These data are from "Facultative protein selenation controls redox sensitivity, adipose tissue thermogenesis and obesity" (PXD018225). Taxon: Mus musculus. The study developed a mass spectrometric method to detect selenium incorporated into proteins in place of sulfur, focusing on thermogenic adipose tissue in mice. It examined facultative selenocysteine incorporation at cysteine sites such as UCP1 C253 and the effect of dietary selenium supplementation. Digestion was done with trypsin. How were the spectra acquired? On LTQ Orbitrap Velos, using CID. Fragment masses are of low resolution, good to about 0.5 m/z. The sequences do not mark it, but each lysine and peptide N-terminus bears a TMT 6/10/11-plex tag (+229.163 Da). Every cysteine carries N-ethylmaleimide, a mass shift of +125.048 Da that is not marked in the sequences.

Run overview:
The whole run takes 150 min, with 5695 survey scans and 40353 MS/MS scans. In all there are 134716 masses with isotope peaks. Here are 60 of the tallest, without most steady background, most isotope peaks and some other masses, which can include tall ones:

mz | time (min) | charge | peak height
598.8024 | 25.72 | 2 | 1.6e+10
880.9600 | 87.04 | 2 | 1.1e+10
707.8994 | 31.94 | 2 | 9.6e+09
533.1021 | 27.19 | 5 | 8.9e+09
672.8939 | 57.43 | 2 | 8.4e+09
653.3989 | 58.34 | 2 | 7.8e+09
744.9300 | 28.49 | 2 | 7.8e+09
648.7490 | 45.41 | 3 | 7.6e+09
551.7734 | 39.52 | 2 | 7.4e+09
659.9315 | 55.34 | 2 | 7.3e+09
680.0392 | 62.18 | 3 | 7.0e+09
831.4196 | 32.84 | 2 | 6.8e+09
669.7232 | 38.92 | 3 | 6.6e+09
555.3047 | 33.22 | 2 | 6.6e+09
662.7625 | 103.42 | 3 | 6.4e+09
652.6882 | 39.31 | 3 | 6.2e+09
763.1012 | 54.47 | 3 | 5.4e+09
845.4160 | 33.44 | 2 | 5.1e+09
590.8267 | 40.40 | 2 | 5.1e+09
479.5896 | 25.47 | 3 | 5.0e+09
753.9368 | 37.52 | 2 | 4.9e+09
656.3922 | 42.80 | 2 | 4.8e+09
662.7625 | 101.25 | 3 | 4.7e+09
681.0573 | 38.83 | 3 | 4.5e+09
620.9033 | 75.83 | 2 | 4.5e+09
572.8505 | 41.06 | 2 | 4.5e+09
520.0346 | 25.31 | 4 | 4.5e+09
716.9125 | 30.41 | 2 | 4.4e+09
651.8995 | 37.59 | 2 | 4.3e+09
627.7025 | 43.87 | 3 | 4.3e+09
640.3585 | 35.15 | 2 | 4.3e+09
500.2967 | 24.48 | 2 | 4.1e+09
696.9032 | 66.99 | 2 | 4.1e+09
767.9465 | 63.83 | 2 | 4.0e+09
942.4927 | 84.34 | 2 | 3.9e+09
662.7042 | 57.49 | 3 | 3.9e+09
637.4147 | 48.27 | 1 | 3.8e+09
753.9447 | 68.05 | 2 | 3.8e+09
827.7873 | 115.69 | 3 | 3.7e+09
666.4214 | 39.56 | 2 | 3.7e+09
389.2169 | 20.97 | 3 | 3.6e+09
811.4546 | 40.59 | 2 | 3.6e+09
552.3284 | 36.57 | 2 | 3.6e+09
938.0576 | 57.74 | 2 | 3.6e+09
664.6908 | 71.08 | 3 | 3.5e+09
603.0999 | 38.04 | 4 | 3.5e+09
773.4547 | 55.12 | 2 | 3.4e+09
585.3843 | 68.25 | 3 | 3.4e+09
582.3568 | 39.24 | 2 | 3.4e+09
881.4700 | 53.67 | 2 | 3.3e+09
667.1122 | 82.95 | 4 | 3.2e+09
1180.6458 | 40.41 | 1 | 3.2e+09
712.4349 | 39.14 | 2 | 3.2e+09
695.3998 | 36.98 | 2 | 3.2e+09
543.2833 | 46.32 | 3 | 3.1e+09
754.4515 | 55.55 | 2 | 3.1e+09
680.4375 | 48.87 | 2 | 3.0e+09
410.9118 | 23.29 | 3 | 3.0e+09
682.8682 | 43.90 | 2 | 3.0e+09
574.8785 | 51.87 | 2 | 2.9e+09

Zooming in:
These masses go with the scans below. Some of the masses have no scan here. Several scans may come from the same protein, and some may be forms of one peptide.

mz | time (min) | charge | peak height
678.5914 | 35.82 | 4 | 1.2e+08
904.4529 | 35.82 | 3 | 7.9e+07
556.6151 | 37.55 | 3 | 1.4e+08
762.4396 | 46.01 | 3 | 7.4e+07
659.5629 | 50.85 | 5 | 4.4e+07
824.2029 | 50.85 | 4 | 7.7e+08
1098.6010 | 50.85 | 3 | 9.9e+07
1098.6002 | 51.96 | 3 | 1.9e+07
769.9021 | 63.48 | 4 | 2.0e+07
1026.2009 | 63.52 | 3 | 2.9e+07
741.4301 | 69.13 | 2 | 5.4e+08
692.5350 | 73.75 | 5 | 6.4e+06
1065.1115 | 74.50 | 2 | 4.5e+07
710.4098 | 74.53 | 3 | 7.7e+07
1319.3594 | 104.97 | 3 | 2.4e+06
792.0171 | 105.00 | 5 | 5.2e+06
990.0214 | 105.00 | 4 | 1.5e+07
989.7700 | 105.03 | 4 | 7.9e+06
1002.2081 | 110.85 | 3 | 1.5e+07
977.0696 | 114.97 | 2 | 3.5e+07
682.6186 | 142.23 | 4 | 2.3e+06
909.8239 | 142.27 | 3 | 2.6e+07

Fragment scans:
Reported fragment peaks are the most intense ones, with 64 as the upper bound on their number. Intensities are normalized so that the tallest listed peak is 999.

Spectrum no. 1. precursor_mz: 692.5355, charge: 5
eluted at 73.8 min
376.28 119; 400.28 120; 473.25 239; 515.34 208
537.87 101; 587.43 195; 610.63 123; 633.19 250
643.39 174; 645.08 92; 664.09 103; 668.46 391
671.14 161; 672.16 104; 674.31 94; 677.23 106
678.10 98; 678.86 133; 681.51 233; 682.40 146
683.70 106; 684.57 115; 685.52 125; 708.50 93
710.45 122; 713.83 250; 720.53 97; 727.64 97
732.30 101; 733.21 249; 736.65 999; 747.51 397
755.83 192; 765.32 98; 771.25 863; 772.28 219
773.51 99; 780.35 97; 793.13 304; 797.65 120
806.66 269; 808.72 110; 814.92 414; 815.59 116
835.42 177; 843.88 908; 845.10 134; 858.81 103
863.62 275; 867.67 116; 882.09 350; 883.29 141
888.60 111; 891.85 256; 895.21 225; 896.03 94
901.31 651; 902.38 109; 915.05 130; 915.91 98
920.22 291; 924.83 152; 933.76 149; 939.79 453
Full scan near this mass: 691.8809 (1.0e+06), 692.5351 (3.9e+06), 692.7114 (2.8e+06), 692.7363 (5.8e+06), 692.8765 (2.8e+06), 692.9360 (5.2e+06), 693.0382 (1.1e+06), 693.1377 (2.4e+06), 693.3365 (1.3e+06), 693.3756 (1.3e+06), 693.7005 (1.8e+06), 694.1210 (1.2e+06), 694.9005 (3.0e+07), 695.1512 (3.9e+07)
Annotation: [(747.51, "y18+++"), (771.25, "y19+++"), (814.92, "y20+++"), (843.88, "y21+++"), (901.31, "y23+++"), (939.79, "y24+++"), (400.28, "b2"), (515.34, "b3"), (643.39, "b4"), (882.09, "b22+++ or y22+++")]
Best candidate: VADQDGDSMATREELTAFLHPEEFPHMR
Probability correct: 98%
Other candidates: none

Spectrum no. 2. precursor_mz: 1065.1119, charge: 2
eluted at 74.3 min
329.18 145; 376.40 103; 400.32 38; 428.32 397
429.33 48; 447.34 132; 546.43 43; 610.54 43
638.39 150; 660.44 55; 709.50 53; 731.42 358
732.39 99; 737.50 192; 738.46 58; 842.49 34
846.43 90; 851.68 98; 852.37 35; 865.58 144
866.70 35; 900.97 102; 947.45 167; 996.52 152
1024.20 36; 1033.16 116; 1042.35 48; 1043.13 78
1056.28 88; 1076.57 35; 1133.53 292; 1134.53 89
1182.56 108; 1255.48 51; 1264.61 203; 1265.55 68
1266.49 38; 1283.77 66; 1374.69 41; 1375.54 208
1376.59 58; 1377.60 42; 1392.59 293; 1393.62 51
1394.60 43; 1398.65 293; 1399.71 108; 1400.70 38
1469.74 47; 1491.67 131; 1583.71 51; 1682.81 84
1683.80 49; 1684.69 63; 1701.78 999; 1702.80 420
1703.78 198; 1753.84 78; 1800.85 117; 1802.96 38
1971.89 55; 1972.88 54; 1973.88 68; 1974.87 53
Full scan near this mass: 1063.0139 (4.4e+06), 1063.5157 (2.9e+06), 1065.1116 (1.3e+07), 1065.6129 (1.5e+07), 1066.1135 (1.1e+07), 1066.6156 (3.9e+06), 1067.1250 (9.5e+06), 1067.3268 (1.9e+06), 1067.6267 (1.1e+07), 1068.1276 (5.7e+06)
Annotation: [(376.40, "y1"), (447.34, "y2"), (546.43, "y3"), (660.44, "y4"), (731.42, "y5"), (846.43, "y6"), (947.45, "y7"), (1076.57, "y8"), (1133.53, "y9"), (1264.61, "y10"), (1392.59, "y11"), (1491.67, "y12"), (1701.78, "y14"), (851.68, "y14++"), (1800.85, "y15"), (900.97, "y15++"), (329.18, "b1"), (428.32, "b2"), (638.39, "b4"), (737.50, "b5"), (865.58, "b6"), (996.52, "b7"), (1182.56, "b9"), (1283.77, "b10"), (1398.65, "b11"), (1469.74, "b12"), (1583.71, "b13"), (1682.81, "b14"), (1753.84, "b15"), (1374.69, "y11-H2O"), (1375.54, "y11-NH3"), (842.49, "y14-H2O++"), (400.32, "a2"), (709.50, "a5"), (1056.28, "precursor-H2O++"), (732.39, "y5 isotope"), (738.46, "b5 isotope"), (866.70, "b6 isotope"), (1134.53, "y9 isotope"), (1265.55, "y10 isotope"), (1376.59, "y11-NH3 isotope"), (1393.62, "y11 isotope"), (1399.71, "b11 isotope"), (1702.80, "y14 isotope")]
Best candidate: VVPLVQMGETDANVAK
Probability correct: 99%
Other candidates: none

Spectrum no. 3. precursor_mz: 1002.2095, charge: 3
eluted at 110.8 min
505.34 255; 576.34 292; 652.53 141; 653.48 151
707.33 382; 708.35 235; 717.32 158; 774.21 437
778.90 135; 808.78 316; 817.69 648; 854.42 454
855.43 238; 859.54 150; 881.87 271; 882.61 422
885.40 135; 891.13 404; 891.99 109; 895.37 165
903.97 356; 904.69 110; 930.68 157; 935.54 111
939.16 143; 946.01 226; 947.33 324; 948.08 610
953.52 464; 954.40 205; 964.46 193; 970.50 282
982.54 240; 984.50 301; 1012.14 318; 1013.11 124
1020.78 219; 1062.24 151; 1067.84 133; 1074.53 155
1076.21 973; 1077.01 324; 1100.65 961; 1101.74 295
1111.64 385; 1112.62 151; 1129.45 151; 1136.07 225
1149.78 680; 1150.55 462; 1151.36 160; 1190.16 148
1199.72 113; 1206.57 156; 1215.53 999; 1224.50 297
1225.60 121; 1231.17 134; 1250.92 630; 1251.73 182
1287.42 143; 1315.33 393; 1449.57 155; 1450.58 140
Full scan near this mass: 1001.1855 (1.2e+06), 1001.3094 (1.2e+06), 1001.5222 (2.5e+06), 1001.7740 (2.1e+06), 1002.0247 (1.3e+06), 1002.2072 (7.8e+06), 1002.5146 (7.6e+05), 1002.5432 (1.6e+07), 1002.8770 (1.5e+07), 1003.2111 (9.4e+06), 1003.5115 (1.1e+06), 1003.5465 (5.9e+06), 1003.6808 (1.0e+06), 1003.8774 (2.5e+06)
Annotation: [(505.34, "y2"), (576.34, "y3"), (707.33, "y4"), (854.42, "y5"), (982.54, "y6"), (1111.64, "y7"), (1224.50, "y8"), (930.68, "b4"), (652.53, "b7++"), (774.21, "b9++"), (817.69, "b10++"), (891.13, "b11++"), (947.33, "b12++"), (1012.14, "b13++"), (1076.21, "b14++"), (1149.78, "b15++"), (1215.53, "b16++"), (1250.92, "b17++"), (1315.33, "b18++"), (964.46, "y6-H2O"), (855.43, "y5 isotope"), (1112.62, "y7 isotope"), (1225.60, "y8 isotope")]
Best candidate: LKTEPFEENSFLEQFMAEK
Probability correct: 99%
Other candidates: none

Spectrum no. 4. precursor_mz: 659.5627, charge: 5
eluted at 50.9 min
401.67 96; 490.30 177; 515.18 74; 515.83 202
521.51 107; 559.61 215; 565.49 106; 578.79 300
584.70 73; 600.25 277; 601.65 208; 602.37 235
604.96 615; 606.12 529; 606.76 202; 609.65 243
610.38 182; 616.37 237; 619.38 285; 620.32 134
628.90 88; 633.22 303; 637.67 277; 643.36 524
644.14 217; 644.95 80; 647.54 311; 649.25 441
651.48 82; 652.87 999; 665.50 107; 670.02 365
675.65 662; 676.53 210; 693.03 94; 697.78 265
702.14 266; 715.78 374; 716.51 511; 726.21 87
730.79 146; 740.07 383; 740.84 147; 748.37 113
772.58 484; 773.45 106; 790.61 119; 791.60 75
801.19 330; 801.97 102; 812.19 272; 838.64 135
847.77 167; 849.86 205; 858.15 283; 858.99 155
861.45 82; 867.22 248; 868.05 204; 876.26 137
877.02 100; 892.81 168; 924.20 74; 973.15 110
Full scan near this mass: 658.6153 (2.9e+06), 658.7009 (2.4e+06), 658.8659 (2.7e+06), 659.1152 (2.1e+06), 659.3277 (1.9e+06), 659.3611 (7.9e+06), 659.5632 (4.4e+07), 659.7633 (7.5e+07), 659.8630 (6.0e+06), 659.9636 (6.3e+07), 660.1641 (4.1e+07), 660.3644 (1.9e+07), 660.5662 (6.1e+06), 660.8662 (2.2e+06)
Annotation: [(490.30, "y2"), (619.38, "y3"), (748.37, "y4"), (861.45, "y5"), (675.65, "y7++"), (740.07, "y8++"), (876.26, "y11++"), (584.70, "y11+++"), (772.58, "b11++"), (801.19, "b12++"), (858.15, "b13++"), (973.15, "b15++"), (620.32, "y3 isotope")]
Best candidate: GAAEDGDKLDIGNTEMKLEENK
Probability correct: 99%
Other candidates: none

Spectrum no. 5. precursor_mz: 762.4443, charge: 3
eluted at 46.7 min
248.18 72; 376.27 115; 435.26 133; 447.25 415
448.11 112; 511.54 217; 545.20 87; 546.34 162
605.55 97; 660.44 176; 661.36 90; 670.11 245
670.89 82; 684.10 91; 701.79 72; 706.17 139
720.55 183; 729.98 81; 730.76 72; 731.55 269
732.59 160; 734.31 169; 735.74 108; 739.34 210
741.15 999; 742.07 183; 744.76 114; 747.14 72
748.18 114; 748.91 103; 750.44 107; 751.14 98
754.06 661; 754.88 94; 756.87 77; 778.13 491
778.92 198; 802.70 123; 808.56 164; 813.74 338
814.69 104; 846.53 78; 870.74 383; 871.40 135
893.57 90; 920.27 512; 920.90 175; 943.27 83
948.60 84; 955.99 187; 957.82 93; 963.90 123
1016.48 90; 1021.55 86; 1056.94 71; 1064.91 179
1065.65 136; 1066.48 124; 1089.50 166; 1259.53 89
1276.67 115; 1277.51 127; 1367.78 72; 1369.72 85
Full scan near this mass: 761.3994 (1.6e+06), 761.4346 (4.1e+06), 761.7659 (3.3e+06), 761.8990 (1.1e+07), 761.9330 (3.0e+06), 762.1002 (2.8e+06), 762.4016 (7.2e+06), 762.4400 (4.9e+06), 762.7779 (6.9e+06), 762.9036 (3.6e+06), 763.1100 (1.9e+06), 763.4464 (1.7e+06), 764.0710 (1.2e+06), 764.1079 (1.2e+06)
Relative to scan 2, this peptide measures about 156.10 Da heavier. The peaks in common include scan 2's y1, y2, y3, y4, y5 and y6. Shifted by that mass: that scan's b5 to 893.57 (b6 here), b6 to 1021.55 (b7 here).
Annotation: [(376.27, "y1"), (447.25, "y2"), (546.34, "y3"), (660.44, "y4"), (731.55, "y5"), (846.53, "y6"), (893.57, "b6"), (1021.55, "b7"), (511.54, "b7++"), (605.55, "b9++"), (670.11, "b10++"), (720.55, "b11++"), (778.13, "b12++"), (813.74, "b13++"), (870.74, "b14++"), (920.27, "b15++"), (955.99, "b16++"), (448.11, "y2 isotope"), (661.36, "y4 isotope"), (732.59, "y5 isotope")]
Best candidate: RVVPLVQMGETDANVAK
Probability correct: 99%
Other candidates: none

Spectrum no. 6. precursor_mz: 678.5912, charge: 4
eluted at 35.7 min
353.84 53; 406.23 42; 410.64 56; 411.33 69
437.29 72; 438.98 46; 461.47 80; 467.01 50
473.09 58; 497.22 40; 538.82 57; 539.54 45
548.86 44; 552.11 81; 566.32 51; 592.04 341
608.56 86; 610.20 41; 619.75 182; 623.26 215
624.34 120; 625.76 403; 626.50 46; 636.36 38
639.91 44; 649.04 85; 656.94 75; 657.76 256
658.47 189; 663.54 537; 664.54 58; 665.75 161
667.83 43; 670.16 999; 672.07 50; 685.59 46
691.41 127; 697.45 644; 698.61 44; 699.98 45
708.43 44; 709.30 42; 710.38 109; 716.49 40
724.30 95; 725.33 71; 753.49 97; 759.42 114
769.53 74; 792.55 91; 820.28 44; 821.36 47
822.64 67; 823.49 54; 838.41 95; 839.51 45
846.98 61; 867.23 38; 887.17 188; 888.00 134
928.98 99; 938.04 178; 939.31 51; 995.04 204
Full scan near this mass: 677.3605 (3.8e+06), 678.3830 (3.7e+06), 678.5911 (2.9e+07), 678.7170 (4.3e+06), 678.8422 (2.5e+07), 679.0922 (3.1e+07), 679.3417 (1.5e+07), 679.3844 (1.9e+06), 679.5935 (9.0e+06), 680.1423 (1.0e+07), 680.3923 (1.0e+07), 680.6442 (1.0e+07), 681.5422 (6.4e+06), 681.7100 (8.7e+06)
Annotation: [(437.29, "y3"), (566.32, "y4"), (623.26, "y5"), (724.30, "y6"), (838.41, "y7"), (939.31, "y8"), (552.11, "b8++"), (608.56, "b9++"), (657.76, "b10++"), (887.17, "b13++"), (592.04, "b13+++"), (625.76, "b14+++"), (663.54, "b15+++"), (697.45, "b16+++"), (649.04, "y10++ or b10-H2O++"), (839.51, "y7 isotope")]
Best candidate: VLHEAEGHIVTCETNTGEVYR
Probability correct: 99%
Other candidates: none

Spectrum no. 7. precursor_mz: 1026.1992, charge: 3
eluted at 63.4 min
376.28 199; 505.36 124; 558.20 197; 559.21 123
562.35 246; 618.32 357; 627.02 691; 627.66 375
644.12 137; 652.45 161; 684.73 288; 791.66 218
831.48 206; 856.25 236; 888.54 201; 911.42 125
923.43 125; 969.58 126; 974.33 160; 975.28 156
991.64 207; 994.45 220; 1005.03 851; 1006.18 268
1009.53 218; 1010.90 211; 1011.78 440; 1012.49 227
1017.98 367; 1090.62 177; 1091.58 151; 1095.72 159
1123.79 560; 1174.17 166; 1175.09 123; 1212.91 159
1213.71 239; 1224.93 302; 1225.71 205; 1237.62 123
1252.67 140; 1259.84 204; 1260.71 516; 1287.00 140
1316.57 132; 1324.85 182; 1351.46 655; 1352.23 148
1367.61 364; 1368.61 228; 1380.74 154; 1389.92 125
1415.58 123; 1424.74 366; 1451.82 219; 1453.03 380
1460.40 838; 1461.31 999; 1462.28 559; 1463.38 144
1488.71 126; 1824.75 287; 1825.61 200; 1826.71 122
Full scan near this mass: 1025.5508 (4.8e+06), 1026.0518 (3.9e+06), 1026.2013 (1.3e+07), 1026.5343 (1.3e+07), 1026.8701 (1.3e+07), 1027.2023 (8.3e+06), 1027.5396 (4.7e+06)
Annotation: [(376.28, "y1"), (652.45, "y3"), (1009.53, "y4"), (562.35, "y5++"), (1252.67, "y6"), (627.02, "y6++"), (1367.61, "y7"), (791.66, "y9++"), (856.25, "y10++"), (994.45, "y12++"), (1174.17, "y16++"), (1224.93, "y17++"), (1324.85, "y19++"), (558.20, "b3"), (831.48, "b6"), (888.54, "b7"), (1090.62, "b9"), (1237.62, "b10"), (1824.75, "b15"), (1212.91, "b18++"), (1287.00, "b19++"), (1351.46, "b20++"), (991.64, "y4-H2O"), (911.42, "y11-H2O++"), (505.36, "y2 or y4++"), (1123.79, "y15++ or y5"), (1091.58, "b9 isotope"), (1368.61, "y7 isotope"), (1825.61, "b15 isotope")]
Best candidate: AQEATTGMAFEETIDENKFEK
Probability correct: 99%
Other candidates: none

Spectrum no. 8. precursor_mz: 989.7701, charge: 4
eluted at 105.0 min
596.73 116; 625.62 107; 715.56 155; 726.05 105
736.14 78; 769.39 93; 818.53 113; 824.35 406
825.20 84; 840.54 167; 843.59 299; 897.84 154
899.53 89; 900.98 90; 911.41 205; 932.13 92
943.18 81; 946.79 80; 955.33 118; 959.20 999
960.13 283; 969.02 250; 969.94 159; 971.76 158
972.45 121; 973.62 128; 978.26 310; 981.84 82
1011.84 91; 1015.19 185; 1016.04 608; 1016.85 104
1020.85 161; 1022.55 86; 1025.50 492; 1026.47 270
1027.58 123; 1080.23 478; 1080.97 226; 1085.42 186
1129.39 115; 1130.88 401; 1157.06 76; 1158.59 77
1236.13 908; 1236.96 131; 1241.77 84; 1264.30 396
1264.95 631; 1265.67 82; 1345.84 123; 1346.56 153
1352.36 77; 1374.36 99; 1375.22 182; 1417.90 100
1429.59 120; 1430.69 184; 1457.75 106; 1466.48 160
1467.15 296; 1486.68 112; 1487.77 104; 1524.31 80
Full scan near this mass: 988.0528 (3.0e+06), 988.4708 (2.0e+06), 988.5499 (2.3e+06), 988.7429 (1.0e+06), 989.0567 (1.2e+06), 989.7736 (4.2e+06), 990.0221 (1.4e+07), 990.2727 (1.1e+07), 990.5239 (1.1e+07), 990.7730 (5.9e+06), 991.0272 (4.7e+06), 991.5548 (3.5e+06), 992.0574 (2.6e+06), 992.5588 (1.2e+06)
Annotation: [(959.20, "y15++"), (1080.23, "y17++"), (1130.88, "y18++"), (1236.13, "y20++"), (824.35, "y20+++"), (1264.30, "y21++"), (1345.84, "y22++"), (1374.36, "y23++"), (1417.90, "y24++"), (1466.48, "y25++"), (769.39, "b5"), (840.54, "b6"), (911.41, "b7"), (1025.50, "b8"), (1486.68, "b13"), (899.53, "b16++"), (1020.85, "b18++"), (1429.59, "b12 or b25++"), (1026.47, "b8 isotope"), (1487.77, "b13 isotope")]
Best candidate: LQQGLAANPSGYGPLTELPDWSFADGRPAPPM[Oxidation]K
Probability correct: 90%
Other candidates: none

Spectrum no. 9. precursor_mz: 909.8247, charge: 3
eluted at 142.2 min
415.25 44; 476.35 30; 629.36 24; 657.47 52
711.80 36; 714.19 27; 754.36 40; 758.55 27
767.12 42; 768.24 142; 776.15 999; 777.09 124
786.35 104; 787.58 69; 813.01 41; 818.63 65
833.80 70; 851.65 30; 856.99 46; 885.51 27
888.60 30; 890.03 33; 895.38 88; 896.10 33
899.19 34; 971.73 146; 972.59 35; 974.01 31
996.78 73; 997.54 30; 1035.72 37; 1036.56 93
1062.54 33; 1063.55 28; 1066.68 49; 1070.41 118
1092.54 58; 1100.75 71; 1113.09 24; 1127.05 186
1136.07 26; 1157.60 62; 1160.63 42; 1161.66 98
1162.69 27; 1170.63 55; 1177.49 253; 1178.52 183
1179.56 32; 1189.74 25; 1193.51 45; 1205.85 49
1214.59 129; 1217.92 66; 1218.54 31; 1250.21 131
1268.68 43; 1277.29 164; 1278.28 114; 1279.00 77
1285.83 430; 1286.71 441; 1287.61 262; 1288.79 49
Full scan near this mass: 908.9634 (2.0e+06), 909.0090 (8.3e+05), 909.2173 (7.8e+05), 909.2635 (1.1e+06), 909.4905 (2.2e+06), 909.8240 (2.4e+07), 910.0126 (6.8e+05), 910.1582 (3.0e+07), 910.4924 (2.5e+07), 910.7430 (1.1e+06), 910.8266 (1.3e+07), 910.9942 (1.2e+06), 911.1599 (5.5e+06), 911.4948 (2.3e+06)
Annotation: [(476.35, "y4"), (1092.54, "y8"), (1193.51, "y9"), (776.15, "y10++"), (971.73, "y13++"), (1100.75, "y15++"), (1214.59, "y17++"), (415.25, "b2"), (657.47, "b4"), (786.35, "b5"), (1062.54, "b7"), (1177.49, "b8"), (768.24, "b9++"), (818.63, "b10++"), (1070.41, "b13++"), (1127.05, "b14++"), (1277.29, "b17++"), (1063.55, "b7 isotope"), (1178.52, "b8 isotope")]
Best candidate: ANLEELYDKTCQFLSITR
Probability correct: 99%
Other candidates: none

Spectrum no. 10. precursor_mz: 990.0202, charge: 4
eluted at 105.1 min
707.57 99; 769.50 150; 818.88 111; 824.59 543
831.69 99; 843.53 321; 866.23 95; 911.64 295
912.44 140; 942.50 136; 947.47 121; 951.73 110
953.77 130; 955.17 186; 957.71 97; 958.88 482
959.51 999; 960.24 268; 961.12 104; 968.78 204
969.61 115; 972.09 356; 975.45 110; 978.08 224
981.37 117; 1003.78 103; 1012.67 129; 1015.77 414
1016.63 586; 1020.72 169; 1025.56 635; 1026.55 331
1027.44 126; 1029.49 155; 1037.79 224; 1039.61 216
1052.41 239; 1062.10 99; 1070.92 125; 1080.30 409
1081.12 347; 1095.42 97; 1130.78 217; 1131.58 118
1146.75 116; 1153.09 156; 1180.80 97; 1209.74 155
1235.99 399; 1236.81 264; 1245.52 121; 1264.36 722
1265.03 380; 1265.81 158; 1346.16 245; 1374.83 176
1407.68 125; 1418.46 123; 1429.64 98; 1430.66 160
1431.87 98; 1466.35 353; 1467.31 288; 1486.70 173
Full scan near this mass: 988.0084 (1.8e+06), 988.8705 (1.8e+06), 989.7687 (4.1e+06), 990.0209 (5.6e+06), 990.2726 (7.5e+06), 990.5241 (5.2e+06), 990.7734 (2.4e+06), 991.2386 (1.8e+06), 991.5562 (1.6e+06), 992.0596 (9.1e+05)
Annotation: [(958.88, "y15++"), (1015.77, "y16++"), (1080.30, "y17++"), (1130.78, "y18++"), (1235.99, "y20++"), (1264.36, "y21++"), (843.53, "y21+++"), (1346.16, "y22++"), (1466.35, "y25++"), (978.08, "y25+++"), (769.50, "b5"), (911.64, "b7"), (1025.56, "b8"), (1209.74, "b10"), (1486.70, "b13"), (1020.72, "b18++"), (955.17, "b17-H2O++"), (1429.64, "b12 or b25++"), (912.44, "b7 isotope"), (1026.55, "b8 isotope")]
Best candidate: LQQGLAANPSGYGPLTELPDWSFADGRPAPPM[Oxidation]K as its M+1 isotope
Probability correct: 65%
Other candidates: LQQGLAANPSGYGPLTELPDWSFADGRP[Oxidation]APPMK as its M+1 isotope 5%; LQQGLAANPSGYGPLTELPDWSFADGRPAP[Oxidation]PMK as its M+1 isotope 5%; LQQGLAANPSGYGPLTELPDWSFADGRPAPP[Oxidation]MK as its M+1 isotope 5%
These differ only in where the modification sits.

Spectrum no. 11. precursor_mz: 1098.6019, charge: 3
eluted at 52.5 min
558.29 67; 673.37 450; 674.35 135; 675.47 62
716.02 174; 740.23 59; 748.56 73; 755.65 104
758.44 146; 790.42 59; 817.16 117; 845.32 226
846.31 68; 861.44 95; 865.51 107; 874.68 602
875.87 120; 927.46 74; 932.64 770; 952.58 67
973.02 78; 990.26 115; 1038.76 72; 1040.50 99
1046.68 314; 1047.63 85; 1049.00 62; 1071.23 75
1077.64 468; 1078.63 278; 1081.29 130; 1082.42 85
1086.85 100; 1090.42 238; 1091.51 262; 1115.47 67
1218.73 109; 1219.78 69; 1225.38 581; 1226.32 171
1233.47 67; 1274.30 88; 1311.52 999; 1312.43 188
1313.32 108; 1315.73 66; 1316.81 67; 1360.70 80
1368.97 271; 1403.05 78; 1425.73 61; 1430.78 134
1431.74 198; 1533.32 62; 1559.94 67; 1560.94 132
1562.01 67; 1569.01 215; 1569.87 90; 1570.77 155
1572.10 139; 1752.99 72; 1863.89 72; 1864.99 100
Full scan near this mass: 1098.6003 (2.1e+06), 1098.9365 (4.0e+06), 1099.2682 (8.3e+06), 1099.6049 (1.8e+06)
Same neutral mass as scan 4, at another charge, but 2 min later. Shared peaks include that scan's b15++, y4, y5 and y8++.
Annotation: [(748.56, "y4"), (861.44, "y5"), (1218.73, "y6"), (740.23, "y8++"), (790.42, "y9++"), (1863.89, "y12"), (932.64, "y12++"), (990.26, "y13++"), (1046.68, "y14++"), (1225.38, "y15++"), (1311.52, "y17++"), (874.68, "y17+++"), (1368.97, "y18++"), (558.29, "b4"), (673.37, "b5"), (845.32, "b7"), (1315.73, "b9"), (1430.78, "b10"), (716.02, "b10++"), (973.02, "b15++"), (1038.76, "b16++"), (1403.05, "b20++"), (674.35, "b5 isotope"), (846.31, "b7 isotope"), (1219.78, "y6 isotope"), (1316.81, "b9 isotope"), (1864.99, "y12 isotope")]
Best candidate: GAAEDGDKLDIGNTEMKLEENK
Probability correct: 99%
Other candidates: none

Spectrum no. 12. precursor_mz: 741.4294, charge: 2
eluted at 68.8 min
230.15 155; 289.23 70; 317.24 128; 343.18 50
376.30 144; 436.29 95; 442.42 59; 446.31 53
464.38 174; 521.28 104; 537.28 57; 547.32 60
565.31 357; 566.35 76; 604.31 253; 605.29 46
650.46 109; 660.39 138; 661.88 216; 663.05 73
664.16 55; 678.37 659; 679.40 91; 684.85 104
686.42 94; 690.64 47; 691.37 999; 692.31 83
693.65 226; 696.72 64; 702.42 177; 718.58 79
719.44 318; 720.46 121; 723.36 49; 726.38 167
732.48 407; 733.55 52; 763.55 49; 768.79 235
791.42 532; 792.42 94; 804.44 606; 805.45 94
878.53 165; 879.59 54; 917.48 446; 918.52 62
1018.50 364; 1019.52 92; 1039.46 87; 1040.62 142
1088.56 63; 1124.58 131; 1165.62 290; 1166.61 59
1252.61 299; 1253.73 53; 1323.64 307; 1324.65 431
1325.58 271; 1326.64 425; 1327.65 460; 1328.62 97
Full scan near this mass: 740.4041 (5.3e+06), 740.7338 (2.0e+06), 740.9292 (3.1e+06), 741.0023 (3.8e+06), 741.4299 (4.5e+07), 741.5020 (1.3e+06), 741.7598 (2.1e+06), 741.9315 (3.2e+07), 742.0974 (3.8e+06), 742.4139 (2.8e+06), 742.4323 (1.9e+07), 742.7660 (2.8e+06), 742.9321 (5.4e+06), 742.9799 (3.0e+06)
Annotation: [(376.30, "y1"), (604.31, "y2"), (691.37, "y3"), (804.44, "y4"), (917.48, "y5"), (1018.50, "y6"), (1165.62, "y7"), (317.24, "b1"), (464.38, "b2"), (565.31, "b3"), (678.37, "b4"), (791.42, "b5"), (878.53, "b6"), (446.31, "b2-H2O"), (547.32, "b3-H2O"), (660.39, "b4-H2O"), (1088.56, "b7-H2O"), (289.23, "a1"), (436.29, "a2"), (537.28, "a3"), (763.55, "a5"), (732.48, "precursor-H2O++"), (566.35, "b3 isotope"), (605.29, "y2 isotope"), (679.40, "b4 isotope"), (692.31, "y3 isotope"), (792.42, "b5 isotope"), (805.45, "y4 isotope"), (879.59, "b6 isotope"), (918.52, "y5 isotope"), (1019.52, "y6 isotope"), (1166.61, "y7 isotope")]
Best candidate: SFTLISCK
Probability correct: 99%
Other candidates: none

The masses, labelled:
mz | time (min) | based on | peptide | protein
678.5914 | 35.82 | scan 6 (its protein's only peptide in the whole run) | VLHEAEGHIVTCETNTGEVYR | Snrpd3 (rests on one peptide)
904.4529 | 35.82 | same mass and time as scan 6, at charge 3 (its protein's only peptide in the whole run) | VLHEAEGHIVTCETNTGEVYR | Snrpd3 (rests on one peptide)
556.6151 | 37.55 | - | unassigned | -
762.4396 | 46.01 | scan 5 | RVVPLVQMGETDANVAK | Mmab
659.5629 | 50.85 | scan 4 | GAAEDGDKLDIGNTEMKLEENK | Bcap31
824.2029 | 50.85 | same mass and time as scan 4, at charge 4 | GAAEDGDKLDIGNTEMKLEENK | Bcap31
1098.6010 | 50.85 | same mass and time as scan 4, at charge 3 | GAAEDGDKLDIGNTEMKLEENK | Bcap31
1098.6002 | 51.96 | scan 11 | GAAEDGDKLDIGNTEMKLEENK | Bcap31
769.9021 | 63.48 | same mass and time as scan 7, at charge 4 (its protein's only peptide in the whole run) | AQEATTGMAFEETIDENKFEK | Htatsf1 (rests on one peptide)
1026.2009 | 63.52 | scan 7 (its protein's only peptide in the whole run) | AQEATTGMAFEETIDENKFEK | Htatsf1 (rests on one peptide)
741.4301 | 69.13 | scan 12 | SFTLISCK | Cpt1b
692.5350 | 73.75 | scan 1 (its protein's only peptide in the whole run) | VADQDGDSMATREELTAFLHPEEFPHMR | Rcn3 (rests on one peptide)
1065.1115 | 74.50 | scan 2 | VVPLVQMGETDANVAK | Mmab
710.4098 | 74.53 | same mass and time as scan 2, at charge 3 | VVPLVQMGETDANVAK | Mmab
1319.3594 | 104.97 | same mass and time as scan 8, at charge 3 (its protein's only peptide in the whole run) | LQQGLAANPSGYGPLTELPDWSFADGRPAPPM[Oxidation]K | Mrpl52 (rests on one peptide)
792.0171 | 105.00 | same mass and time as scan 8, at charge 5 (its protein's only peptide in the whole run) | LQQGLAANPSGYGPLTELPDWSFADGRPAPPM[Oxidation]K | Mrpl52 (rests on one peptide)
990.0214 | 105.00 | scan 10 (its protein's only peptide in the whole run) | LQQGLAANPSGYGPLTELPDWSFADGRPAPPM[Oxidation]K as its M+1 isotope (site uncertain) | Mrpl52 (rests on one peptide)
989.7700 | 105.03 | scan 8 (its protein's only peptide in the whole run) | LQQGLAANPSGYGPLTELPDWSFADGRPAPPM[Oxidation]K | Mrpl52 (rests on one peptide)
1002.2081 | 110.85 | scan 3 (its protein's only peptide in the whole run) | LKTEPFEENSFLEQFMAEK | Nhej1 (rests on one peptide)
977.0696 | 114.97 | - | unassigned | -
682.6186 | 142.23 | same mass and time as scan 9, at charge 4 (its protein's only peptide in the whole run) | ANLEELYDKTCQFLSITR | Rmnd1 (rests on one peptide)
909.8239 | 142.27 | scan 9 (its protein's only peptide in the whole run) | ANLEELYDKTCQFLSITR | Rmnd1 (rests on one peptide)

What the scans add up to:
- Scans 2 and 5: 2 peptides of Corrinoid adenosyltransferase MMAB (Mmab, Q9D273). These scans cover residues 189-205 of its 237 residues.